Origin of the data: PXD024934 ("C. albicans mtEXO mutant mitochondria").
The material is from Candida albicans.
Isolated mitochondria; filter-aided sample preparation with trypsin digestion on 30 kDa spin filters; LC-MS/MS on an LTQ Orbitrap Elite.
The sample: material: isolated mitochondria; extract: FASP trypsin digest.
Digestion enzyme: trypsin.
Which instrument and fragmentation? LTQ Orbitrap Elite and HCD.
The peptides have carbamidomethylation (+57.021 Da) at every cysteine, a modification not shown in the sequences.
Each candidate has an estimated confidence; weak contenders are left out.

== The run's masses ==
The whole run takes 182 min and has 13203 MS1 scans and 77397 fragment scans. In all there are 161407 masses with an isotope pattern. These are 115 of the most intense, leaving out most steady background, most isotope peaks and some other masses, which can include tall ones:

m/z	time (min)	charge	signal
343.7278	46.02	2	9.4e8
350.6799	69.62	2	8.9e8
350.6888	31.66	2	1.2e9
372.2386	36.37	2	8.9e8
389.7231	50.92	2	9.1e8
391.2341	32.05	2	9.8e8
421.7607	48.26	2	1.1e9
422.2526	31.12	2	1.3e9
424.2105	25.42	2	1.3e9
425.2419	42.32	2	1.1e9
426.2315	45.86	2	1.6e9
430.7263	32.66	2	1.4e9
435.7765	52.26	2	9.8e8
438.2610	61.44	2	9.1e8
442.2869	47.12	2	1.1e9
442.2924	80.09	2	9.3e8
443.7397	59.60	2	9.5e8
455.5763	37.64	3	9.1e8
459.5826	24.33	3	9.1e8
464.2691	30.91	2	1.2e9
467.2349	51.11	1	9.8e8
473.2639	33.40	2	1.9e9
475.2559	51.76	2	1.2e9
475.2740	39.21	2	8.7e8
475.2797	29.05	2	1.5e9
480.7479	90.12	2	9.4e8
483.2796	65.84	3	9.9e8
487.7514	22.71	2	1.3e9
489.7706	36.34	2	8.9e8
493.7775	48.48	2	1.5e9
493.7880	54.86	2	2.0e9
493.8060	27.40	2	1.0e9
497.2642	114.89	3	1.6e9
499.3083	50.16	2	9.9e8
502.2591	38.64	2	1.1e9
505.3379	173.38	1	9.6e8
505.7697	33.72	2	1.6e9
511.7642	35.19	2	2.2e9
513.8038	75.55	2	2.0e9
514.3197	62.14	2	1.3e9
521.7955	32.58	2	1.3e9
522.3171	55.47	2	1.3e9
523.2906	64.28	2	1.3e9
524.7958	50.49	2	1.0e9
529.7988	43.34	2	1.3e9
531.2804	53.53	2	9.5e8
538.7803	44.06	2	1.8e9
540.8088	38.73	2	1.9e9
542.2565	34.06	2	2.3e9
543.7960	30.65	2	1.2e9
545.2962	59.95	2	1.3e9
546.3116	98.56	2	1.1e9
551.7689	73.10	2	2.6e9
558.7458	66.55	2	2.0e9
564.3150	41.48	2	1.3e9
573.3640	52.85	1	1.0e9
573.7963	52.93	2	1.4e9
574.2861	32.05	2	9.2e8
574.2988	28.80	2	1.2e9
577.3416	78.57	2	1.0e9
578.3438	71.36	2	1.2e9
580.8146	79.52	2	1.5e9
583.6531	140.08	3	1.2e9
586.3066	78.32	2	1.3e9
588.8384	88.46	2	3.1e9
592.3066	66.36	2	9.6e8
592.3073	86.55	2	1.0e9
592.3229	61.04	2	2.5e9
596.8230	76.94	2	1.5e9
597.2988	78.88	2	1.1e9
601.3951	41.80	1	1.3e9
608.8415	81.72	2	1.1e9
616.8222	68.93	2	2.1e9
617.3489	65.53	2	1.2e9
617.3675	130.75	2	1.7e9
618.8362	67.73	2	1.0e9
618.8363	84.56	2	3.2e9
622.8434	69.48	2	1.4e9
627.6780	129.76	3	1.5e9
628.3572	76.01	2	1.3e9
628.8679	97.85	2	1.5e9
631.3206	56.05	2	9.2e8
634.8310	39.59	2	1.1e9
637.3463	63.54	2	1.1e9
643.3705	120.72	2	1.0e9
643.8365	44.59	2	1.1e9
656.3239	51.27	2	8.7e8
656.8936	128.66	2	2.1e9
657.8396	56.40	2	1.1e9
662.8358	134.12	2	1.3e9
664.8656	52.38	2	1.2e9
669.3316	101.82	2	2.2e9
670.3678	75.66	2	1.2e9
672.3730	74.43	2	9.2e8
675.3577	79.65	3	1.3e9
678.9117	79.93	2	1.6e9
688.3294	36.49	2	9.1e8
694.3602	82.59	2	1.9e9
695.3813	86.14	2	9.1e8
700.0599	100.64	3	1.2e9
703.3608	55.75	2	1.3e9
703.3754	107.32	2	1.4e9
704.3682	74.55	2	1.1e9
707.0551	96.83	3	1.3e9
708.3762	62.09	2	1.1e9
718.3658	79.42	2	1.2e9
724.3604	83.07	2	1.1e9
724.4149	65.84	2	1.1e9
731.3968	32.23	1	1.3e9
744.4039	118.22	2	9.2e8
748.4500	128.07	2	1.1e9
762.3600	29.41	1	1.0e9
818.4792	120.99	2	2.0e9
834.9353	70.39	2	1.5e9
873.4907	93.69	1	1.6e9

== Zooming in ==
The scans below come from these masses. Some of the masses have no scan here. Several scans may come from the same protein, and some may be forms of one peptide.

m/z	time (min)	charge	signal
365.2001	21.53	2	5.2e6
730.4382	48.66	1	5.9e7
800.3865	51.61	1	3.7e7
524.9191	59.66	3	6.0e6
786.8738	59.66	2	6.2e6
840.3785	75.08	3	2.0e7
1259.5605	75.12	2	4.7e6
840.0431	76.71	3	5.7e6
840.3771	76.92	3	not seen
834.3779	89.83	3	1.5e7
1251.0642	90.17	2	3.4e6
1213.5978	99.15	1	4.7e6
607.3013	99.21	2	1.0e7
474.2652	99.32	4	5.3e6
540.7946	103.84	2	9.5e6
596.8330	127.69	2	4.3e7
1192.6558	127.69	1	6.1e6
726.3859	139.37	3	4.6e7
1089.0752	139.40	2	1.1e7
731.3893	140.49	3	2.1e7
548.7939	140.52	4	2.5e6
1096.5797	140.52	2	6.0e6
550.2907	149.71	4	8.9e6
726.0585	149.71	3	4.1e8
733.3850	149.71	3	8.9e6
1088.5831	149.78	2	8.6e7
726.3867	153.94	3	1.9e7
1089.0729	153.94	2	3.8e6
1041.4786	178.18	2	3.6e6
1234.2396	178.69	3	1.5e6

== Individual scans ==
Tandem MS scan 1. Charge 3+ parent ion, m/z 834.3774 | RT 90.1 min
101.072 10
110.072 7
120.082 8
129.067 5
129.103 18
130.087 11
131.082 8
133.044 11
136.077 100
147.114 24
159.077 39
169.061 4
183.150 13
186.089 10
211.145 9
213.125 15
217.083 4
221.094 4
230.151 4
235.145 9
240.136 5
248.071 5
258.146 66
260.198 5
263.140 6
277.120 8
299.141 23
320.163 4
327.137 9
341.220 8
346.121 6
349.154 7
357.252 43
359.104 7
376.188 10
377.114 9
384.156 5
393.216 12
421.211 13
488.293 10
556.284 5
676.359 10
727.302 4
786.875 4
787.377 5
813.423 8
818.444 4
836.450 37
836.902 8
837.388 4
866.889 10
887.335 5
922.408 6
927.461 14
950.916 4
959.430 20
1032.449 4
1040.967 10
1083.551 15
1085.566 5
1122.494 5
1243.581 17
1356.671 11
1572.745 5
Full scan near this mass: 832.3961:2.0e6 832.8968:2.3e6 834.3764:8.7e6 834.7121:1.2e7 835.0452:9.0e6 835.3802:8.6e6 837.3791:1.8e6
Interpretation: TGVYYGQCSELCGVNHGMMPIK
Match confidence: 0.99
Alternative assignments: none
Protein: Cytochrome c oxidase subunit 2 (COX2, Q9B8D8)
Fragment ions:
101.072 → Imm-Q
110.072 → Imm-H
129.103 → y1-H2O
130.087 → y1-NH3
131.082 → a2
133.044 → Imm-C(cam)
136.077 → Imm-Y
147.114 → y1
159.077 → b2
183.150 → internal PI-CO
186.089 → internal GQ
211.145 → internal PI
217.083 → internal SE
221.094 → internal YG
230.151 → a3
235.145 → internal VY-CO
240.136 → b3-H2O
248.071 → internal CS
258.146 → b3
260.198 → y2
263.140 → internal VY
299.141 → internal YY-CO
320.163 → internal GVY
327.137 → internal YY
346.121 → internal GQC
349.154 → internal YGQ
357.252 → y3
359.104 → internal CSE-H2O
377.114 → internal CSE
384.156 → internal YYG
393.216 → a4
421.211 → b4
488.293 → y4
676.359 → y6
786.875 → y14++
787.377 → y14++ isotope
813.423 → y7
866.889 → y15++
922.408 → y16-NH3++
927.461 → y8
950.916 → y17-NH3++
959.430 → y17++
1032.449 → y18-NH3++
1040.967 → y18++
1083.551 → y10
1122.494 → y19++
1243.581 → y11
1356.671 → y12
1572.745 → y14

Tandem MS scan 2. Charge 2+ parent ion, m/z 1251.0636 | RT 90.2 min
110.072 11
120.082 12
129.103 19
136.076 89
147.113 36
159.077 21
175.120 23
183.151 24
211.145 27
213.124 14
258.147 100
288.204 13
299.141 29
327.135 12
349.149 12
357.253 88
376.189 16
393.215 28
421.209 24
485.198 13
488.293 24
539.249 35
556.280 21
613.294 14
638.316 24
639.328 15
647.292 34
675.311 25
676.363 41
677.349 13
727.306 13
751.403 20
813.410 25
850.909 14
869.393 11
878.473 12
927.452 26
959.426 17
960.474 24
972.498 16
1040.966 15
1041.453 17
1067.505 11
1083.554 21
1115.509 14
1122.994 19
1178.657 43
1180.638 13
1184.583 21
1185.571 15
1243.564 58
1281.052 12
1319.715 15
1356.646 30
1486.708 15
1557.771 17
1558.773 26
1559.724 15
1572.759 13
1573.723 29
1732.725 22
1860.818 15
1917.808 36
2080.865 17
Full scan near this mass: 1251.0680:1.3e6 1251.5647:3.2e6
The same neutral mass as scan 1, at another charge and at about the same time. Recurring here: scan 1's y7, y8, y10, y11, y12, y14, y17++ and y18++.
Interpretation: TGVYYGQCSELCGVNHGMMPIK
Match confidence: 0.99
Alternative assignments: none
Protein: Cytochrome c oxidase subunit 2 (COX2, Q9B8D8)
Fragment ions:
110.072 → Imm-H
129.103 → y1-H2O
136.076 → Imm-Y
147.113 → y1
159.077 → b2
183.151 → internal PI-CO
211.145 → internal PI
258.147 → b3
299.141 → internal YY-CO
327.135 → internal YY
349.149 → internal YGQ
357.253 → y3
393.215 → a4
421.209 → b4
488.293 → y4
676.363 → y6
813.410 → y7
927.452 → y8
959.426 → y17++
1040.966 → y18++
1083.554 → y10
1243.564 → y11
1356.646 → y12
1572.759 → y14
1860.818 → y16
1917.808 → y17

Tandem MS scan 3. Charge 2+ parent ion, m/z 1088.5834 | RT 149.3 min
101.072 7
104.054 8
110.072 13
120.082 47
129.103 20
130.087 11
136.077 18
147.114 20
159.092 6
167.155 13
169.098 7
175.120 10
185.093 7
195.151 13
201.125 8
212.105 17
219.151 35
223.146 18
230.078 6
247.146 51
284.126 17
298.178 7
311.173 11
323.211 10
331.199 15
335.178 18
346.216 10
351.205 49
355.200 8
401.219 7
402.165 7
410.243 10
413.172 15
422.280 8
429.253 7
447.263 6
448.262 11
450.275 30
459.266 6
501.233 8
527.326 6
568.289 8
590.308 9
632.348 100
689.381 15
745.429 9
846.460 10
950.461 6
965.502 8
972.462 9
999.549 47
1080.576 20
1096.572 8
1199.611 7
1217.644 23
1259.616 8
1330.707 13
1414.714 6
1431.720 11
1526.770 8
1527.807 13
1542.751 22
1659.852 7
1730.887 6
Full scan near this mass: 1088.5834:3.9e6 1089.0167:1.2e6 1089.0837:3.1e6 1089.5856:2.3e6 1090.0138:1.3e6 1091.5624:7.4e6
Interpretation: FVVTANDVIHSFTIPSLGMK
Match confidence: 0.99
Alternative assignments: none
Protein: Cytochrome c oxidase subunit 2 (COX2, Q9B8D8)
Fragment ions:
104.054 → Imm-M
110.072 → Imm-H
120.082 → Imm-F
129.103 → y1-H2O
130.087 → y1-NH3
147.114 → y1
185.093 → internal PS
201.125 → internal VT
219.151 → a2
230.078 → internal ND
247.146 → b2
298.178 → internal IPS
335.178 → y3
346.216 → b3
355.200 → internal PSLG
402.165 → internal TAND
429.253 → b4-H2O
447.263 → b4
448.262 → y4
459.266 → internal FTIP
632.348 → b6
745.429 → y7
846.460 → y8
965.502 → y18++
1080.576 → y10
1096.572 → b10
1199.611 → y11-H2O
1217.644 → y11
1330.707 → y12
1414.714 → b13-NH3
1431.720 → b13
1526.770 → b14-H2O
1527.807 → b14-NH3

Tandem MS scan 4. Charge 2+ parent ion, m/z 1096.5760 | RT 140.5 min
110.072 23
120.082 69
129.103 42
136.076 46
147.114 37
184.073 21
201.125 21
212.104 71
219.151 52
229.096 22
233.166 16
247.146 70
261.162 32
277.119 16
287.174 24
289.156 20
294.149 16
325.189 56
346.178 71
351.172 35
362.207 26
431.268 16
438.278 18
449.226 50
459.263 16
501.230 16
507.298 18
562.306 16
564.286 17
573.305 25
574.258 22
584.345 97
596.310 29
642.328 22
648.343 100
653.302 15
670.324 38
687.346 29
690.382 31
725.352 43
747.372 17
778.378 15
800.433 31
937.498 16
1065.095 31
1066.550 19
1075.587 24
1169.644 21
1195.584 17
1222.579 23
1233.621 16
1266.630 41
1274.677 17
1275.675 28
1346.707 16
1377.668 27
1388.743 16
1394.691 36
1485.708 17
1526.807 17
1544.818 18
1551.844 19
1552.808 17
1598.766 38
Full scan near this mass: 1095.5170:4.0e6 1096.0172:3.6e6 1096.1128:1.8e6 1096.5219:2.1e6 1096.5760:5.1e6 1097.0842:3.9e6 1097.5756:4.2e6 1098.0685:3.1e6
Relative to scan 3, the neutral mass is about 15.99 Da heavier. Recurring here: scan 3's b2 and y1. Moved by the same mass: that scan's y3 to 351.172.
Interpretation: FVVTANDVIHSFTIPSLGM[+15.9949]K
Match confidence: 0.90
Alternative assignments: none
Protein: Cytochrome c oxidase subunit 2 (COX2, Q9B8D8)
Fragment ions:
110.072 → Imm-H
120.082 → Imm-F
129.103 → y1-H2O
147.114 → y1
219.151 → a2
247.146 → b2
287.174 → y3-CH4SO
294.149 → y2
351.172 → y3
362.207 → internal FTI
459.263 → internal FTIP
584.345 → y6-CH4SO
648.343 → y6
747.372 → b7
1169.644 → y11-CH4SO
1526.807 → b14-H2O
1544.818 → b14

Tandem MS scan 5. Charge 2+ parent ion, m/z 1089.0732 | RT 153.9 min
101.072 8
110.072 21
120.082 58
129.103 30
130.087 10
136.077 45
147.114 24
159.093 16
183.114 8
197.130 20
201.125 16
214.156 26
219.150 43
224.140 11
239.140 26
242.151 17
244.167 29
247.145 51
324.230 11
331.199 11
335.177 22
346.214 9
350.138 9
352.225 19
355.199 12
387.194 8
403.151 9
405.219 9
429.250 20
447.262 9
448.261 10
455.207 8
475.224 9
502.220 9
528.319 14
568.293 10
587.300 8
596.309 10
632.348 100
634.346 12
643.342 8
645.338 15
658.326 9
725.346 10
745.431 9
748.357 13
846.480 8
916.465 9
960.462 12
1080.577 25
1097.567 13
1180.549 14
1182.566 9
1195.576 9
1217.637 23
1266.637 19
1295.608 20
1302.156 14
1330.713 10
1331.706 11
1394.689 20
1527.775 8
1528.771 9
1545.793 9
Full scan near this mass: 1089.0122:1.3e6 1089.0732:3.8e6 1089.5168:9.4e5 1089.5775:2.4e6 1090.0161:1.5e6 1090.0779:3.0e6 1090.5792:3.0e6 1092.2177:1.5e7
Relative to scan 3, the neutral mass is about 0.98 Da heavier. The peaks in common include scan 3's y1, y3, y4, y7, y8, y10, y11 and y12. Moved by the same mass: that scan's b10 to 1097.567.
Interpretation: FVVTAN[+0.9840]DVIHSFTIPSLGMK
Match confidence: 0.95
Alternative assignments: none
Protein: Cytochrome c oxidase subunit 2 (COX2, Q9B8D8)
Fragment ions:
110.072 → Imm-H
120.082 → Imm-F
129.103 → y1-H2O
130.087 → y1-NH3
147.114 → y1
183.114 → internal VT-H2O
201.125 → internal VT
219.150 → a2
247.145 → b2
335.177 → y3
346.214 → b3
355.199 → internal PSLG
403.151 → internal TAN[+0.9840]D
429.250 → b4-H2O
447.262 → b4
448.261 → y4
632.348 → y6
745.431 → y7
748.357 → b7
846.480 → y8
916.465 → y17++
1080.577 → y10
1097.567 → b10
1217.637 → y11
1330.713 → y12
1331.706 → y12 isotope
1527.775 → b14-H2O
1528.771 → b14-NH3
1545.793 → b14

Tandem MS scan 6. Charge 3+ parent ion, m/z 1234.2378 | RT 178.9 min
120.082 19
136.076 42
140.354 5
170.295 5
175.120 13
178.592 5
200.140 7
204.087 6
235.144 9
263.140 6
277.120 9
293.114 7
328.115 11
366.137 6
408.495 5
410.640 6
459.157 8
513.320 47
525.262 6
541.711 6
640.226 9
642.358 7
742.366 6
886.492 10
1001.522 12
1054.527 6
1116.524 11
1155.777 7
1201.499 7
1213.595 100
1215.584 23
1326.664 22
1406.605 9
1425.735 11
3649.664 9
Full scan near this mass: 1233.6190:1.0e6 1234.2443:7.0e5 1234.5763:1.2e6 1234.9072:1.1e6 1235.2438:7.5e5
Interpretation: YEYSDFVDSIGETIEFESYVIPDDMLEPGALR at M+1
Match confidence: 0.90
Alternative assignments: none
Protein: Cytochrome c oxidase subunit 2 (COX2, Q9B8D8)
Fragment ions:
120.082 → Imm-F
136.076 → Imm-Y
175.120 → y1
235.144 → internal YV-CO
263.140 → internal YV
277.120 → internal EF
293.114 → b2
328.115 → internal PDD
459.157 → internal PDDM
513.320 → y5
640.226 → b5-H2O
642.358 → y6
886.492 → y8
1001.522 → y9
1116.524 → y10
1201.499 → b10-H2O
1213.595 → y11
1326.664 → y12
1425.735 → y13

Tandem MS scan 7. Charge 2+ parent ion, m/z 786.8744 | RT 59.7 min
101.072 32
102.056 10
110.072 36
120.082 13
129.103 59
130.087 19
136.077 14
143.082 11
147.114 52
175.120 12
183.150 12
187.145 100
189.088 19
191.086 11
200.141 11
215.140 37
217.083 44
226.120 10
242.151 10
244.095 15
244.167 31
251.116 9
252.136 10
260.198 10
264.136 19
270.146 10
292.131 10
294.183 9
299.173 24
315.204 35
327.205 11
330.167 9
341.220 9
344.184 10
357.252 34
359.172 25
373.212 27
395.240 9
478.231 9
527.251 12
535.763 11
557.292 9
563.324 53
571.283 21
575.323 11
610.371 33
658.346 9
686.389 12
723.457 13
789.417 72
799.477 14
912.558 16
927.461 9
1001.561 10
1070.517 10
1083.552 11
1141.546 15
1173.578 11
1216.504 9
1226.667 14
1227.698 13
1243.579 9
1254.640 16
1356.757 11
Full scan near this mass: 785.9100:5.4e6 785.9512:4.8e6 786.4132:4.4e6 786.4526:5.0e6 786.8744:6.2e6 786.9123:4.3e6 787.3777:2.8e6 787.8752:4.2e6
Compared with scan 1, this peptide measures about 928.38 Da lighter. Shared peaks include that scan's y1, y2, y3, y8, y10 and y11.
Interpretation: SELCGVNHGMMPIK
Match confidence: 0.99
Alternative assignments: none
Protein: Cytochrome c oxidase subunit 2 (COX2, Q9B8D8)
Fragment ions:
102.056 → Imm-E
110.072 → Imm-H
129.103 → y1-H2O
130.087 → y1-NH3
147.114 → y1
189.088 → a2
217.083 → b2
260.198 → y2
330.167 → b3
357.252 → y3
927.461 → y8
1083.552 → y10
1216.504 → b11
1243.579 → y11

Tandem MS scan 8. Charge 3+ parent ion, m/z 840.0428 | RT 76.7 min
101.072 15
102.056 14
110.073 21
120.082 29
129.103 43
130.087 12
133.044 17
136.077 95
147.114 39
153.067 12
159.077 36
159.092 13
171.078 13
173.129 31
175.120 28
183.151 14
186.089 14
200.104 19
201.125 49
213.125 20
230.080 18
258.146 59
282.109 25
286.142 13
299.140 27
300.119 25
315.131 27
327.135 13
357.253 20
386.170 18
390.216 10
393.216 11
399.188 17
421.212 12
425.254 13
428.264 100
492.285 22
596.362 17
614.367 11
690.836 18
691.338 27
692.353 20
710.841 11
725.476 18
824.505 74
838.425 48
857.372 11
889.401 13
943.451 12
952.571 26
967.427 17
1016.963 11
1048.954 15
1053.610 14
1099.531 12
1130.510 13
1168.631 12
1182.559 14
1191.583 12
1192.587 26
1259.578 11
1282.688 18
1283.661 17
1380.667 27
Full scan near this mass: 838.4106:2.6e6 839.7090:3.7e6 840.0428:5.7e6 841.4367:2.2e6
Interpretation: TGVYYGQCSELCGVNHGMM[+15.9949]PIK at M+1
Match confidence: 0.45
Alternative assignments: TGVYYGQCSELCGVNHGM[+15.9949]MPIK at M+1 [0.40]
These differ only in where the modification sits.
Protein: Cytochrome c oxidase subunit 2 (COX2, Q9B8D8)
Fragment ions (first sequence):
101.072 → Imm-Q
102.056 → Imm-E
110.073 → Imm-H
129.103 → y1-H2O
130.087 → y1-NH3
133.044 → Imm-C(cam)
136.077 → Imm-Y
147.114 → y1
159.077 → b2
258.146 → b3
357.253 → y3
393.216 → a4
421.212 → b4
692.353 → y6
943.451 → y8
967.427 → y17++
1016.963 → y18-CH4SO++
1048.954 → y18++
1099.531 → y10
1130.510 → y19++
1259.578 → y11

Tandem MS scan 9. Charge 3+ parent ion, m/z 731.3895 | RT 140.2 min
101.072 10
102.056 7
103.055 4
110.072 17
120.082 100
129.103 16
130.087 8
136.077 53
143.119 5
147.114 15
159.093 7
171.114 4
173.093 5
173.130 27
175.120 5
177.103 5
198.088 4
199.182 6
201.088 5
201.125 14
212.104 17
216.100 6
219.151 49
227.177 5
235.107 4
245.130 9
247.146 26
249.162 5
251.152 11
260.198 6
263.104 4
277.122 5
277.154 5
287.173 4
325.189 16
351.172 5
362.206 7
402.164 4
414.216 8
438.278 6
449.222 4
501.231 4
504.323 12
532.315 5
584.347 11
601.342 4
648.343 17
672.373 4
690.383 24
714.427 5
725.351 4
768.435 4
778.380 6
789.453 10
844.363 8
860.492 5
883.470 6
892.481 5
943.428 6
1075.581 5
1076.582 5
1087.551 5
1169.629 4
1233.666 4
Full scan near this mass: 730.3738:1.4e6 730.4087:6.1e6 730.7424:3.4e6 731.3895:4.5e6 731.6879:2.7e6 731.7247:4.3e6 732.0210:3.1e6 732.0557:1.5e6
The same neutral mass as scan 4, at another charge and at about the same time. The peaks in common include that scan's b2, y1, y3 and y6.
Interpretation: FVVTANDVIHSFTIPSLGM[+15.9949]K
Match confidence: 0.60
Alternative assignments: something unlisted [0.40]
Protein: Cytochrome c oxidase subunit 2 (COX2, Q9B8D8), if the peptide is right
Fragment ions:
110.072 → Imm-H
120.082 → Imm-F
129.103 → y1-H2O
130.087 → y1-NH3
147.114 → y1
219.151 → a2
247.146 → b2
277.122 → y2-NH3
287.173 → y3-CH4SO
351.172 → y3
362.206 → internal FTI
402.164 → internal TAND
648.343 → y6
1169.629 → y11-CH4SO

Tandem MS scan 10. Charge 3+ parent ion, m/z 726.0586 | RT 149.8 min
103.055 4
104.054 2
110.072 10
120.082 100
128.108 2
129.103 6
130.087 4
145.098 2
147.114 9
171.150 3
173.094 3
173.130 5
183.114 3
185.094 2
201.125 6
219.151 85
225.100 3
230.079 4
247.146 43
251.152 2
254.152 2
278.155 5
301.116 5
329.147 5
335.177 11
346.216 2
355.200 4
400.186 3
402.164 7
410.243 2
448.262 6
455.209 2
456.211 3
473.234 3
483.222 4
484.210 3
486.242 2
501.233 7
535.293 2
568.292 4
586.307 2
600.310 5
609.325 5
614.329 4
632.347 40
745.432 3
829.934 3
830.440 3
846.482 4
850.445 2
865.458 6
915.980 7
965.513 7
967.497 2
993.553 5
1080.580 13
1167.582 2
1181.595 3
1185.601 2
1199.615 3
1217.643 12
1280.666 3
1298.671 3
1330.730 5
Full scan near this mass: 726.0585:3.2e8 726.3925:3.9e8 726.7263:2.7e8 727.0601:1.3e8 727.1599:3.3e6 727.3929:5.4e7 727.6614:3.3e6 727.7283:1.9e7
Same neutral mass as scan 3, at another charge and at about the same time. The peaks in common include scan 3's y1, y3, y4, y7, y10, y11, y12 and y18++.
Interpretation: FVVTANDVIHSFTIPSLGMK
Match confidence: 0.99
Alternative assignments: none
Protein: Cytochrome c oxidase subunit 2 (COX2, Q9B8D8)
Fragment ions:
104.054 → Imm-M
110.072 → Imm-H
120.082 → Imm-F
129.103 → y1-H2O
130.087 → y1-NH3
145.098 → internal TA-CO
147.114 → y1
173.094 → internal TA
173.130 → internal VT-CO
183.114 → internal VT-H2O
185.094 → internal PS
201.125 → internal VT
219.151 → a2
225.100 → internal HS
230.079 → internal ND
247.146 → b2
251.152 → internal IH
278.155 → y2
301.116 → internal AND
329.147 → internal NDV
335.177 → y3
346.216 → b3
355.200 → internal PSLG
400.186 → internal ANDV
402.164 → internal TAND
448.262 → y4
486.242 → internal PSLGM
535.293 → y5
609.325 → y11++
614.329 → b6-H2O
632.347 → b6
745.432 → y7
829.934 → y15++
830.440 → y15++ isotope
846.482 → y8
865.458 → y16++
915.980 → y17++
965.513 → y18++
993.553 → y9
1080.580 → y10
1217.643 → y11
1330.730 → y12

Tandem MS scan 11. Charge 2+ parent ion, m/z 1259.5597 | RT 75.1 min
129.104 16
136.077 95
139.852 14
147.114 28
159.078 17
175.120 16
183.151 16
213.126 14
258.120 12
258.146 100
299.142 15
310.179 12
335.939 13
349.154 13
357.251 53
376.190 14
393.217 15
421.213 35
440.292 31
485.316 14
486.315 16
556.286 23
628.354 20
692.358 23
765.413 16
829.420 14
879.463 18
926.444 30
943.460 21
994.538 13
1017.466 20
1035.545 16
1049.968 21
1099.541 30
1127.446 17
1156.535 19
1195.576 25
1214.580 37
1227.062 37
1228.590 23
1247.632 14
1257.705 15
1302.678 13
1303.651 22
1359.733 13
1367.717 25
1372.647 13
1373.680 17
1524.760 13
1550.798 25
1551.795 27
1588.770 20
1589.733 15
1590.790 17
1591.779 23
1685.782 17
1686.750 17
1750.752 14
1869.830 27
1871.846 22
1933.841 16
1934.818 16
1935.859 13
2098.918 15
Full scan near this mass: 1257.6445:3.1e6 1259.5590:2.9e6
Interpretation: TGVYYGQCSELCGVNHGMM[+15.9949]PIK at M+1
Match confidence: 0.50
Alternative assignments: TGVYYGQCSELCGVNHGM[+15.9949]MPIK at M+1 [0.50]
These differ only in where the modification sits.
Protein: Cytochrome c oxidase subunit 2 (COX2, Q9B8D8)
Fragment ions (first sequence):
129.104 → y1-H2O
136.077 → Imm-Y
147.114 → y1
159.078 → b2
258.146 → b3
349.154 → internal YGQ
357.251 → y3
393.217 → a4
421.213 → b4
440.292 → y4-CH4SO
628.354 → y6-CH4SO
692.358 → y6
765.413 → y7-CH4SO
829.420 → y7
879.463 → y8-CH4SO
926.444 → y8-NH3
943.460 → y8
1035.545 → y10-CH4SO
1099.541 → y10
1127.446 → b10-H2O
1195.576 → y11-CH4SO
1227.062 → parent-CH4SO++
1372.647 → y12
1588.770 → y14
1933.841 → y17

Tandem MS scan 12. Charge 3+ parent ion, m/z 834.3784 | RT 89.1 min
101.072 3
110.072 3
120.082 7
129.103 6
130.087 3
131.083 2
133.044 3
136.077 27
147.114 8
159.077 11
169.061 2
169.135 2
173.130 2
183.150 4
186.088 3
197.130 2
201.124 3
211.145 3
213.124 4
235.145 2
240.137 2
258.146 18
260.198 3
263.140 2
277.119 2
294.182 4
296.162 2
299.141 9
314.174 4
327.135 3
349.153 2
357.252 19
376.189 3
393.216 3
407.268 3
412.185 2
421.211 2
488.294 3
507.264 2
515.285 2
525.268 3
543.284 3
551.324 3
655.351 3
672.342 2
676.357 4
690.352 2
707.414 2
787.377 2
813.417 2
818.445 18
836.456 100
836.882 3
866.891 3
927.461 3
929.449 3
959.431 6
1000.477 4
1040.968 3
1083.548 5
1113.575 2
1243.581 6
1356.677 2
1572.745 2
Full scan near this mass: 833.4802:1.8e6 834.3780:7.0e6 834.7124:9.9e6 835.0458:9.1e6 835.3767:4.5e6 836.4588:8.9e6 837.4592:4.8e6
The same neutral mass as scan 2, at another charge. Shared peaks include that scan's y6, y7, y8, y10, y11, y14, y17++ and y18++.
Interpretation: TGVYYGQCSELCGVNHGMMPIK
Match confidence: 0.99
Alternative assignments: none
Protein: Cytochrome c oxidase subunit 2 (COX2, Q9B8D8)
Fragment ions:
101.072 → Imm-Q
110.072 → Imm-H
129.103 → y1-H2O
130.087 → y1-NH3
131.083 → a2
133.044 → Imm-C(cam)
136.077 → Imm-Y
147.114 → y1
159.077 → b2
240.137 → b3-H2O
258.146 → b3
260.198 → y2
349.153 → internal YGQ
357.252 → y3
393.216 → a4
421.211 → b4
488.294 → y4
676.357 → y6
813.417 → y7
866.891 → y15++
927.461 → y8
959.431 → y17++
1040.968 → y18++
1083.548 → y10
1243.581 → y11
1356.677 → y12
1572.745 → y14

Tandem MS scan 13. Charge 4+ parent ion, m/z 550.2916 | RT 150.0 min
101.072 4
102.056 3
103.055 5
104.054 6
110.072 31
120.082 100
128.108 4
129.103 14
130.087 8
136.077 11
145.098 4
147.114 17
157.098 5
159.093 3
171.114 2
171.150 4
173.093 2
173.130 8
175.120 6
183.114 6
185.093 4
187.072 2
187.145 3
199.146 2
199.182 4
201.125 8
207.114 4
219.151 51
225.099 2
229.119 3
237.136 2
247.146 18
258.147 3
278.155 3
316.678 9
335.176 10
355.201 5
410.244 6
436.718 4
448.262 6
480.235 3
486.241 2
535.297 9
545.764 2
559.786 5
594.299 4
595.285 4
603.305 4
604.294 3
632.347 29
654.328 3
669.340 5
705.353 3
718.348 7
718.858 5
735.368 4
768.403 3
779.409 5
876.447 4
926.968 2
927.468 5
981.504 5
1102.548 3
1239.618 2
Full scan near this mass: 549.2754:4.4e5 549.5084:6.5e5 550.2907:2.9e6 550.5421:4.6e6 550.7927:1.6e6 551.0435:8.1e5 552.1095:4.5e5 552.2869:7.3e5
Against scan 10, the neutral mass is about 21.98 Da heavier. Shared peaks include scan 10's b2, b6, y1, y2, y3, y4 and y5. Moved by the same mass, divided by the ion's charge: that scan's y16++ to 876.447, y17++ to 926.968.
Interpretation: FVVTANDVIHSFTIPSLGMK + a sodium ion in place of a proton (+21.982 Da) (site open)
Match confidence: 0.90
Alternative assignments: none
Protein: Cytochrome c oxidase subunit 2 (COX2, Q9B8D8)
Fragment ions:
104.054 → Imm-M
110.072 → Imm-H
120.082 → Imm-F
129.103 → y1-H2O
130.087 → y1-NH3
145.098 → internal TA-CO
147.114 → y1
157.098 → internal PS-CO
171.114 → internal LG
171.150 → internal VV-CO
173.093 → internal TA
173.130 → internal VT-CO
183.114 → internal VT-H2O
185.093 → internal PS
199.146 → internal VV
201.125 → internal VT
219.151 → a2
225.099 → internal HS
247.146 → b2
258.147 → internal SLG
278.155 → y2
316.678 → y6++
335.176 → y3
355.201 → internal PSLG
448.262 → y4
486.241 → internal PSLGM
535.297 → y5
559.786 → b10++
594.299 → b11-H2O++
603.305 → b11++
632.347 → b6
876.447 → y16++
926.968 → y17++
927.468 → y17++ isotope
981.504 → b9

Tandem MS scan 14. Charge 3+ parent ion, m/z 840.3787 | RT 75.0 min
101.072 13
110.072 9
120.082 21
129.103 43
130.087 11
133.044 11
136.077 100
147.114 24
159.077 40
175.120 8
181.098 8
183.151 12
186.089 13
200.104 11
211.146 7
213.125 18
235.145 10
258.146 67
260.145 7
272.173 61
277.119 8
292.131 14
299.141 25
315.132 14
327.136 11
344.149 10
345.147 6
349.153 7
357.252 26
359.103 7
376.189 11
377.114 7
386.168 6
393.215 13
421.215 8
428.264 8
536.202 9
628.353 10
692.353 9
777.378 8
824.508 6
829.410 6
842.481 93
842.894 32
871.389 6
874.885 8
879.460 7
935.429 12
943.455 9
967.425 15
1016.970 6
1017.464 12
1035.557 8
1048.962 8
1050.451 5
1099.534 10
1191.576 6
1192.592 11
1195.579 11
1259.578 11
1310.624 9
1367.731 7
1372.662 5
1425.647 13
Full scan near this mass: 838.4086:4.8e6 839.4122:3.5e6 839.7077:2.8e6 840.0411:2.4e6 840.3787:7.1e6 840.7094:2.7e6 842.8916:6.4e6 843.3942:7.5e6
Interpretation: TGVYYGQCSELCGVNHGMM[+15.9949]PIK at M+2
Match confidence: 0.50
Alternative assignments: TGVYYGQCSELCGVNHGM[+15.9949]MPIK at M+2 [0.50]
These differ only in where the modification sits.
Protein: Cytochrome c oxidase subunit 2 (COX2, Q9B8D8)
Fragment ions (first sequence):
101.072 → Imm-Q
110.072 → Imm-H
129.103 → y1-H2O
130.087 → y1-NH3
133.044 → Imm-C(cam)
136.077 → Imm-Y
147.114 → y1
159.077 → b2
258.146 → b3
349.153 → internal YGQ
357.252 → y3
359.103 → internal CSE-H2O
377.114 → internal CSE
393.215 → a4
421.215 → b4
628.353 → y6-CH4SO
692.353 → y6
829.410 → y7
842.894 → y15-CH4SO++
874.885 → y15++
879.460 → y8-CH4SO
935.429 → y17-CH4SO++
943.455 → y8
967.425 → y17++
1048.962 → y18++
1195.579 → y11-CH4SO
1259.578 → y11
1372.662 → y12

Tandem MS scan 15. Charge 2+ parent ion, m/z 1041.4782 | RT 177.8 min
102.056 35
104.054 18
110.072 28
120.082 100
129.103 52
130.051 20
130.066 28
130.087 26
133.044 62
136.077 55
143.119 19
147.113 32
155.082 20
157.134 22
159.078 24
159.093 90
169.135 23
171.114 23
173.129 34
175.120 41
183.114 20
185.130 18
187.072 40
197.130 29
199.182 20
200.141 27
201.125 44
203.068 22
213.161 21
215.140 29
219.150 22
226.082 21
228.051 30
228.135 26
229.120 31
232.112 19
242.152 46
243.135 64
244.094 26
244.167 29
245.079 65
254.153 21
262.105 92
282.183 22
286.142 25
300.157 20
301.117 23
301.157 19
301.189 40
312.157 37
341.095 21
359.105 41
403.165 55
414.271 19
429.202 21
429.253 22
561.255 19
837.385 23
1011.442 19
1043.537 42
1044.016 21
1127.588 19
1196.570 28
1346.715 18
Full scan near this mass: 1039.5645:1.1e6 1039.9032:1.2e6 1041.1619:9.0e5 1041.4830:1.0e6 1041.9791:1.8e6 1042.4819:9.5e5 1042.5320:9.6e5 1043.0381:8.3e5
Interpretation: LECVSIEDFIEWLGENE
Match confidence: 0.60
Alternative assignments: something unlisted [0.40]
Protein: Cytochrome c oxidase subunit 2 (COX2, Q9B8D8), if the peptide is right
Fragment ions:
102.056 → Imm-E
120.082 → Imm-F
130.051 → y1-H2O
133.044 → Imm-C(cam)
159.093 → Imm-W
215.140 → a2
243.135 → b2
244.094 → y2-H2O
245.079 → y2-NH3
262.105 → y2
300.157 → internal LGE
403.165 → b3
561.255 → y5

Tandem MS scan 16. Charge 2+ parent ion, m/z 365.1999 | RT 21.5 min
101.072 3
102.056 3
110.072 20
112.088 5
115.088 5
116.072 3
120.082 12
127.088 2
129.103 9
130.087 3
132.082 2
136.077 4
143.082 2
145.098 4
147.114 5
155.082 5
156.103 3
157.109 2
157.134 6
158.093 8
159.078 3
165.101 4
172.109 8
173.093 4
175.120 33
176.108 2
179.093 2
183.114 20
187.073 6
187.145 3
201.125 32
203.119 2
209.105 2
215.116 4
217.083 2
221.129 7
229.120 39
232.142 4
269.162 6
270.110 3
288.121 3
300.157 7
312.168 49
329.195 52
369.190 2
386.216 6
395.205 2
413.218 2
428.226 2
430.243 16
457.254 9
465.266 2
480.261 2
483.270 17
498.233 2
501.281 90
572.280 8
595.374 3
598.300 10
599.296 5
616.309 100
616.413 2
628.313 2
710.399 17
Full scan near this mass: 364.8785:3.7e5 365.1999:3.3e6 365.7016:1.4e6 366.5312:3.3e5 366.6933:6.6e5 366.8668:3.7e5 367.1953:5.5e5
Interpretation: IDATPGR
Match confidence: 0.99
Alternative assignments: none
Protein: Cytochrome c oxidase subunit 2 (COX2, Q9B8D8)
Fragment ions:
112.088 → Imm-R-NH3
127.088 → internal PG-CO
145.098 → internal AT-CO
155.082 → internal PG
157.109 → y1-H2O
158.093 → y1-NH3
159.078 → internal DA-CO
173.093 → internal AT
175.120 → y1
187.073 → internal DA
201.125 → a2
215.116 → y2-NH3
229.120 → b2
232.142 → y2
270.110 → internal DAT-H2O
288.121 → internal DAT
300.157 → b3
312.168 → y3-NH3
329.195 → y3
413.218 → y4-NH3
430.243 → y4
483.270 → y5-H2O
501.281 → y5
598.300 → y6-H2O
616.309 → y6

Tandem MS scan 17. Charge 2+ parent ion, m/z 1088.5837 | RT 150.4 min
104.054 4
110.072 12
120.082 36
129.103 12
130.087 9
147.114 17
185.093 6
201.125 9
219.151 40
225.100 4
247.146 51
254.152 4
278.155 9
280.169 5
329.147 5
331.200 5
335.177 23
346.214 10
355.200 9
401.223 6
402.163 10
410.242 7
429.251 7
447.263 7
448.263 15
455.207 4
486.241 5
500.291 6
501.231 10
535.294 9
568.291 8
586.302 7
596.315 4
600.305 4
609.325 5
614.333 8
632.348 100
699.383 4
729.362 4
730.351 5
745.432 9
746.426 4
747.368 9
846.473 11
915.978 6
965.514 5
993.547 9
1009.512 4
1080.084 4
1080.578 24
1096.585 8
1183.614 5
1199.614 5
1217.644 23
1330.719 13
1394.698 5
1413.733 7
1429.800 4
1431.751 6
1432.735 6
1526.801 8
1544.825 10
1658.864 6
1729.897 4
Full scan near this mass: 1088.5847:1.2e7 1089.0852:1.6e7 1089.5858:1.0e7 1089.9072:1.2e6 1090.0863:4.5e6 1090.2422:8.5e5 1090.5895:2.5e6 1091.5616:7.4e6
The same precursor as scan 3. The peaks in common include scan 3's y3, y4, y7, y8, y10, y11, y12 and y18++.
Interpretation: FVVTANDVIHSFTIPSLGMK
Match confidence: 0.99
Alternative assignments: none
Protein: Cytochrome c oxidase subunit 2 (COX2, Q9B8D8)
Fragment ions:
104.054 → Imm-M
110.072 → Imm-H
120.082 → Imm-F
129.103 → y1-H2O
130.087 → y1-NH3
147.114 → y1
185.093 → internal PS
201.125 → internal VT
219.151 → a2
225.100 → internal HS
247.146 → b2
278.155 → y2
329.147 → internal NDV
335.177 → y3
346.214 → b3
355.200 → internal PSLG
402.163 → internal TAND
429.251 → b4-H2O
447.263 → b4
448.263 → y4
486.241 → internal PSLGM
500.291 → b5-H2O
535.294 → y5
609.325 → y11++
614.333 → b6-H2O
632.348 → b6
729.362 → b7-H2O
730.351 → b7-NH3
745.432 → y7
747.368 → b7
846.473 → y8
915.978 → y17++
965.514 → y18++
993.547 → y9
1080.084 → parent-NH3++
1080.578 → y10
1096.585 → b10
1183.614 → b11
1199.614 → y11-H2O
1217.644 → y11
1330.719 → y12
1413.733 → b13-H2O
1429.800 → y13
1431.751 → b13
1526.801 → b14-H2O
1544.825 → b14
1658.864 → y15
1729.897 → y16

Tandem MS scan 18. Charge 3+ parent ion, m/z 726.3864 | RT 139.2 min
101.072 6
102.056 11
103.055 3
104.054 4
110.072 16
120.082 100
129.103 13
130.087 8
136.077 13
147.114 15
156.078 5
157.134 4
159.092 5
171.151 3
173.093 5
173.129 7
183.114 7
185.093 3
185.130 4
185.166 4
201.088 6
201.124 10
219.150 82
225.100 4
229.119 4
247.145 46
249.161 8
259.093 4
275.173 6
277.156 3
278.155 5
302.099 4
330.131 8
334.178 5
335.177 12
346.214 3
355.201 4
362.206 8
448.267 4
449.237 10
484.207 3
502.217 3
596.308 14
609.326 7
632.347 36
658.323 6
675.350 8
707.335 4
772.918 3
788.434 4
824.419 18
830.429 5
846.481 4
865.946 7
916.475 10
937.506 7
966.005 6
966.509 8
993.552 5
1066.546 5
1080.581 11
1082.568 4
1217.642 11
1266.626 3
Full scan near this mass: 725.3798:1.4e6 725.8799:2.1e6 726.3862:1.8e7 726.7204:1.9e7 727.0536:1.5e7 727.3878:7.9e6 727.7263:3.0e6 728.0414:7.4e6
Same neutral mass as scan 5, in a different charge state, but 15 min earlier. Recurring here: that scan's b3, y1, y3, y6, y8, y10, y11 and y17++.
Interpretation: FVVTAN[+0.9840]DVIHSFTIPSLGMK
Match confidence: 0.98
Alternative assignments: none
Protein: Cytochrome c oxidase subunit 2 (COX2, Q9B8D8)
Fragment ions:
104.054 → Imm-M
110.072 → Imm-H
120.082 → Imm-F
129.103 → y1-H2O
130.087 → y1-NH3
147.114 → y1
173.093 → internal TA
173.129 → internal VT-CO
183.114 → internal VT-H2O
185.093 → internal PS
201.124 → internal VT
219.150 → a2
225.100 → internal HS
247.145 → b2
278.155 → y2
302.099 → internal AN[+0.9840]D
330.131 → internal N[+0.9840]DV
335.177 → y3
346.214 → b3
355.201 → internal PSLG
609.326 → y11++
632.347 → y6
772.918 → y14++
830.429 → y15++
846.481 → y8
865.946 → y16++
916.475 → y17++
966.005 → y18++
966.509 → y18++ isotope
993.552 → y9
1080.581 → y10
1217.642 → y11

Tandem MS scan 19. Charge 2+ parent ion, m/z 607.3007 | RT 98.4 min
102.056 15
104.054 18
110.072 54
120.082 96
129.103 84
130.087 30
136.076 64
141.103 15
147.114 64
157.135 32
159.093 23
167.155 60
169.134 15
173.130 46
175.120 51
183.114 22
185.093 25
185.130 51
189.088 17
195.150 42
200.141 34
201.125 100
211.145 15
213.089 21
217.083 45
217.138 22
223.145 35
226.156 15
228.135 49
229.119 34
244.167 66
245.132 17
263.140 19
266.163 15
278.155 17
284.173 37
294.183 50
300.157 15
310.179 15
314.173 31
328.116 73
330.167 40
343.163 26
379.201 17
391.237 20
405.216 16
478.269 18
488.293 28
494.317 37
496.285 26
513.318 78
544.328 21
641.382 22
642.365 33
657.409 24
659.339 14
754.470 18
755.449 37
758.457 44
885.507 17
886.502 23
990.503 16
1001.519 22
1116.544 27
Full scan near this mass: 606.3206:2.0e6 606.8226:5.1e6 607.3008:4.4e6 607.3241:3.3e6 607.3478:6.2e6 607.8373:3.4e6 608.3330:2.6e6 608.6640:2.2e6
Interpretation: PDDMLEPGALR
Match confidence: 0.99
Alternative assignments: none
Protein: Cytochrome c oxidase subunit 2 (COX2, Q9B8D8)
Fragment ions:
102.056 → Imm-E
104.054 → Imm-M
175.120 → y1
185.093 → a2
213.089 → b2
328.116 → b3
496.285 → y5-NH3
513.318 → y5
642.365 → y6
755.449 → y7
1001.519 → y9
1116.544 → y10

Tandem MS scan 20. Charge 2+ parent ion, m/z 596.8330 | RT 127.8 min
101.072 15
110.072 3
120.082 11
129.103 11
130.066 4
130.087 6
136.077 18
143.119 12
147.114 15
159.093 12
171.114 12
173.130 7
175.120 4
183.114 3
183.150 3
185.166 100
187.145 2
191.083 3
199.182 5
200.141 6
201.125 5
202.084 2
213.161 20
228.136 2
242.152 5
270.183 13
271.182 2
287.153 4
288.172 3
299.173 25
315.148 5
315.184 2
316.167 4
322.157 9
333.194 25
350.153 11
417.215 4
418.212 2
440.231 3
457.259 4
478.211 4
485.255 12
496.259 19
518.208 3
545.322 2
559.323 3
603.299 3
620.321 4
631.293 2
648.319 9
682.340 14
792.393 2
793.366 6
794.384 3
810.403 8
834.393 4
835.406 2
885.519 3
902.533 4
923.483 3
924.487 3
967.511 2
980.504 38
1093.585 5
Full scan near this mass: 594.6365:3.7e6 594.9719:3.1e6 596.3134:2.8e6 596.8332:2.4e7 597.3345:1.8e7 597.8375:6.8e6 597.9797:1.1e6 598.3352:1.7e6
Interpretation: VIGLQWYWK
Match confidence: 0.99
Alternative assignments: none
Protein: Cytochrome c oxidase subunit 2 (COX2, Q9B8D8)
Fragment ions:
101.072 → Imm-Q
129.103 → y1-H2O
130.087 → y1-NH3
136.077 → Imm-Y
143.119 → internal IG-CO
147.114 → y1
159.093 → Imm-W
171.114 → internal IG
185.166 → a2
213.161 → b2
242.152 → internal LQ
270.183 → b3
287.153 → internal QW-CO
299.173 → internal GLQ
315.148 → internal QW
315.184 → y2-H2O
316.167 → y2-NH3
322.157 → internal WY-CO
333.194 → y2
350.153 → internal WY
478.211 → internal QWY
485.255 → internal GLQW
496.259 → y3
682.340 → y4
793.366 → y5-NH3
810.403 → y5
923.483 → y6
924.487 → y6 isotope
980.504 → y7
1093.585 → y8

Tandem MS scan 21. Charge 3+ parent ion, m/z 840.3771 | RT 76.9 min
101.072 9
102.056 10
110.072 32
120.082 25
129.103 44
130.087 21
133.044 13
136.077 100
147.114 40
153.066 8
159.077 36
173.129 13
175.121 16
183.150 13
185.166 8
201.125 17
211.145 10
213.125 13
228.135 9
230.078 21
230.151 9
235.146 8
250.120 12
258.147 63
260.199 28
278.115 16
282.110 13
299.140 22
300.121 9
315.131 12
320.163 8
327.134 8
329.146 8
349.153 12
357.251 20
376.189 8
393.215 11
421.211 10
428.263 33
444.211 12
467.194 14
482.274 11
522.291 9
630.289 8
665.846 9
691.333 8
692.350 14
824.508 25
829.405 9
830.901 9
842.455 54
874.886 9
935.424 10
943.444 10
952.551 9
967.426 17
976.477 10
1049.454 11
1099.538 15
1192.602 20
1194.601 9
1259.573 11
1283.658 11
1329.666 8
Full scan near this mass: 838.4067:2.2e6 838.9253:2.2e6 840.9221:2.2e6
Interpretation: TGVYYGQCSELCGVNHGM[+15.9949]MPIK at M+2
Match confidence: 0.55
Alternative assignments: TGVYYGQCSELCGVNHGMM[+15.9949]PIK at M+2 [0.45]
These differ only in where the modification sits.
Protein: Cytochrome c oxidase subunit 2 (COX2, Q9B8D8)
Fragment ions (first sequence):
101.072 → Imm-Q
102.056 → Imm-E
110.072 → Imm-H
129.103 → y1-H2O
130.087 → y1-NH3
133.044 → Imm-C(cam)
136.077 → Imm-Y
147.114 → y1
159.077 → b2
183.150 → internal PI-CO
211.145 → internal PI
230.151 → a3
258.147 → b3
260.199 → y2
299.140 → internal YY-CO
320.163 → internal GVY
327.134 → internal YY
349.153 → internal YGQ
357.251 → y3
393.215 → a4
421.211 → b4
630.289 → y11++
692.350 → y6
829.405 → y7
874.886 → y15++
935.424 → y17-CH4SO++
943.444 → y8
967.426 → y17++
1099.538 → y10
1259.573 → y11

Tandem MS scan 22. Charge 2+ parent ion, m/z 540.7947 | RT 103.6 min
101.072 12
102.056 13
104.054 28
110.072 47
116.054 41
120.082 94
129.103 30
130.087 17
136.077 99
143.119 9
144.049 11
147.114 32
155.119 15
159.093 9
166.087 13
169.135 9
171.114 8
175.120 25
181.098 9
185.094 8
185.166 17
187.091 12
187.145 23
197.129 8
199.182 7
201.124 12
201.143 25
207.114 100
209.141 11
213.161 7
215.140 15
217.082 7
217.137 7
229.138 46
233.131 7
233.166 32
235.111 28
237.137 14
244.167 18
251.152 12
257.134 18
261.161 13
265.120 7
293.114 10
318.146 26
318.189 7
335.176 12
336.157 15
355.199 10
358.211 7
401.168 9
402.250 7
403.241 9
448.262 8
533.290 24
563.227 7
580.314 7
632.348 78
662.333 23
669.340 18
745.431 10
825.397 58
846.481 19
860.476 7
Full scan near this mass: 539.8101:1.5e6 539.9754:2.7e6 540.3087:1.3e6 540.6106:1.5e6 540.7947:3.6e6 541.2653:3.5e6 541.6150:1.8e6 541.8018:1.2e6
Compared with scan 3, the neutral mass is about 1095.58 Da lighter. Shared peaks include that scan's y1, y3, y4 and y7.
Interpretation: SFTIPSLGMK
Match confidence: 0.99
Alternative assignments: none
Protein: Cytochrome c oxidase subunit 2 (COX2, Q9B8D8)
Fragment ions:
104.054 → Imm-M
120.082 → Imm-F
129.103 → y1-H2O
130.087 → y1-NH3
147.114 → y1
207.114 → a2
235.111 → b2
318.146 → b3-H2O
335.176 → y3
336.157 → b3
355.199 → internal PSLG
448.262 → y4
632.348 → y6
745.431 → y7
846.481 → y8

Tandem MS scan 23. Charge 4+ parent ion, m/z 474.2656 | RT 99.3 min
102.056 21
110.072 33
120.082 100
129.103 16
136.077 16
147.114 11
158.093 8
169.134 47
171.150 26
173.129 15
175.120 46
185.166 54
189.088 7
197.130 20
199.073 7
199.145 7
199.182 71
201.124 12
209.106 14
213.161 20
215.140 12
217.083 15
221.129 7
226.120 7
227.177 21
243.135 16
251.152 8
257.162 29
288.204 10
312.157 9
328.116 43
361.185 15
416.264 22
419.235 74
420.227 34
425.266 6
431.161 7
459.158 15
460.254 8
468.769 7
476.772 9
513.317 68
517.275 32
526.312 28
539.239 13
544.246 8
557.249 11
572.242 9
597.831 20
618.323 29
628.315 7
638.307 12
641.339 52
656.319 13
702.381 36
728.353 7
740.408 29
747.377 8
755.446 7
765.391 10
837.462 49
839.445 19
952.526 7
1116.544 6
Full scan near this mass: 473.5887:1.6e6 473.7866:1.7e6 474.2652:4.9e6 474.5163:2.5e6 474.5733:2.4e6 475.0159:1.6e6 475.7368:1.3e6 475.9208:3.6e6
Interpretation: LLDTDTSIVVPVDTHIR
Match confidence: 0.99
Alternative assignments: none
Protein: Cytochrome c oxidase subunit 2 (COX2, Q9B8D8)
Fragment ions:
110.072 → Imm-H
158.093 → y1-NH3
175.120 → y1
199.182 → a2
227.177 → b2
288.204 → y2
312.157 → internal PVD
419.235 → y7++
425.266 → y3
460.254 → y8-NH3++
468.769 → y8++
526.312 → y4
641.339 → y5
728.353 → b7-H2O
740.408 → y6
837.462 → y7

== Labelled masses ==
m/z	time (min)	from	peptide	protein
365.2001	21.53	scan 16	IDATPGR	COX2
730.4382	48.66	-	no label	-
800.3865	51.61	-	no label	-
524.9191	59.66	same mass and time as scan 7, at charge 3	SELCGVNHGMMPIK	COX2
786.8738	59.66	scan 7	SELCGVNHGMMPIK	COX2
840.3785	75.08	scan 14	TGVYYGQCSELCGVNHGMM[+15.9949]PIK at M+2 (site uncertain)	COX2
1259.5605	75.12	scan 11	TGVYYGQCSELCGVNHGMM[+15.9949]PIK at M+1 (site uncertain)	COX2
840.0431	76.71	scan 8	TGVYYGQCSELCGVNHGMM[+15.9949]PIK at M+1 (site uncertain)	COX2
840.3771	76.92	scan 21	TGVYYGQCSELCGVNHGM[+15.9949]MPIK at M+2 (site uncertain)	COX2
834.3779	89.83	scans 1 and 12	TGVYYGQCSELCGVNHGMMPIK	COX2
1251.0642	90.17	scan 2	TGVYYGQCSELCGVNHGMMPIK	COX2
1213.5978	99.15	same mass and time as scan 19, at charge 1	PDDMLEPGALR	COX2
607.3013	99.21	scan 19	PDDMLEPGALR	COX2
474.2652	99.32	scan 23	LLDTDTSIVVPVDTHIR	COX2
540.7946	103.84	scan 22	SFTIPSLGMK	COX2
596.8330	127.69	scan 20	VIGLQWYWK	COX2
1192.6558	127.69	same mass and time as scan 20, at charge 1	VIGLQWYWK	COX2
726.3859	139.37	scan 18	FVVTAN[+0.9840]DVIHSFTIPSLGMK	COX2
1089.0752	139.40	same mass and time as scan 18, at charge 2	FVVTAN[+0.9840]DVIHSFTIPSLGMK	COX2
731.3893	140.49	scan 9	FVVTANDVIHSFTIPSLGM[+15.9949]K (uncertain)	COX2, if the peptide is right
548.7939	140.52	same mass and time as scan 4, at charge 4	FVVTANDVIHSFTIPSLGM[+15.9949]K	COX2
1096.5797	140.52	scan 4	FVVTANDVIHSFTIPSLGM[+15.9949]K	COX2
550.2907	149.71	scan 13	FVVTANDVIHSFTIPSLGMK with a sodium ion in place of a proton (+21.982 Da); the site is not settled	COX2
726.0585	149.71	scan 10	FVVTANDVIHSFTIPSLGMK	COX2
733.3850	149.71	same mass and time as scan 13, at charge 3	FVVTANDVIHSFTIPSLGMK and a sodium ion in place of a proton (+21.982 Da), position not fixed by the fragments	COX2
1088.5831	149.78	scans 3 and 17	FVVTANDVIHSFTIPSLGMK	COX2
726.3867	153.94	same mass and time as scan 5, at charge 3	FVVTAN[+0.9840]DVIHSFTIPSLGMK	COX2
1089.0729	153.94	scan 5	FVVTAN[+0.9840]DVIHSFTIPSLGMK	COX2
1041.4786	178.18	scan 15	LECVSIEDFIEWLGENE (uncertain)	COX2, if the peptide is right
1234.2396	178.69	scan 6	YEYSDFVDSIGETIEFESYVIPDDMLEPGALR at M+1	COX2

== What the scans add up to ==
- Scans 1, 2, 3, 4, 5, 6, 7, 8, 10, 11, 12, 13, 14, 16, 17, 18, 19, 20, 21, 22 and 23: 9 peptides of Cytochrome c oxidase subunit 2 (COX2, Q9B8D8). These scans cover residues 108-192 and 203-224 of its 262 residues. Scans 9 and 15 may belong here too.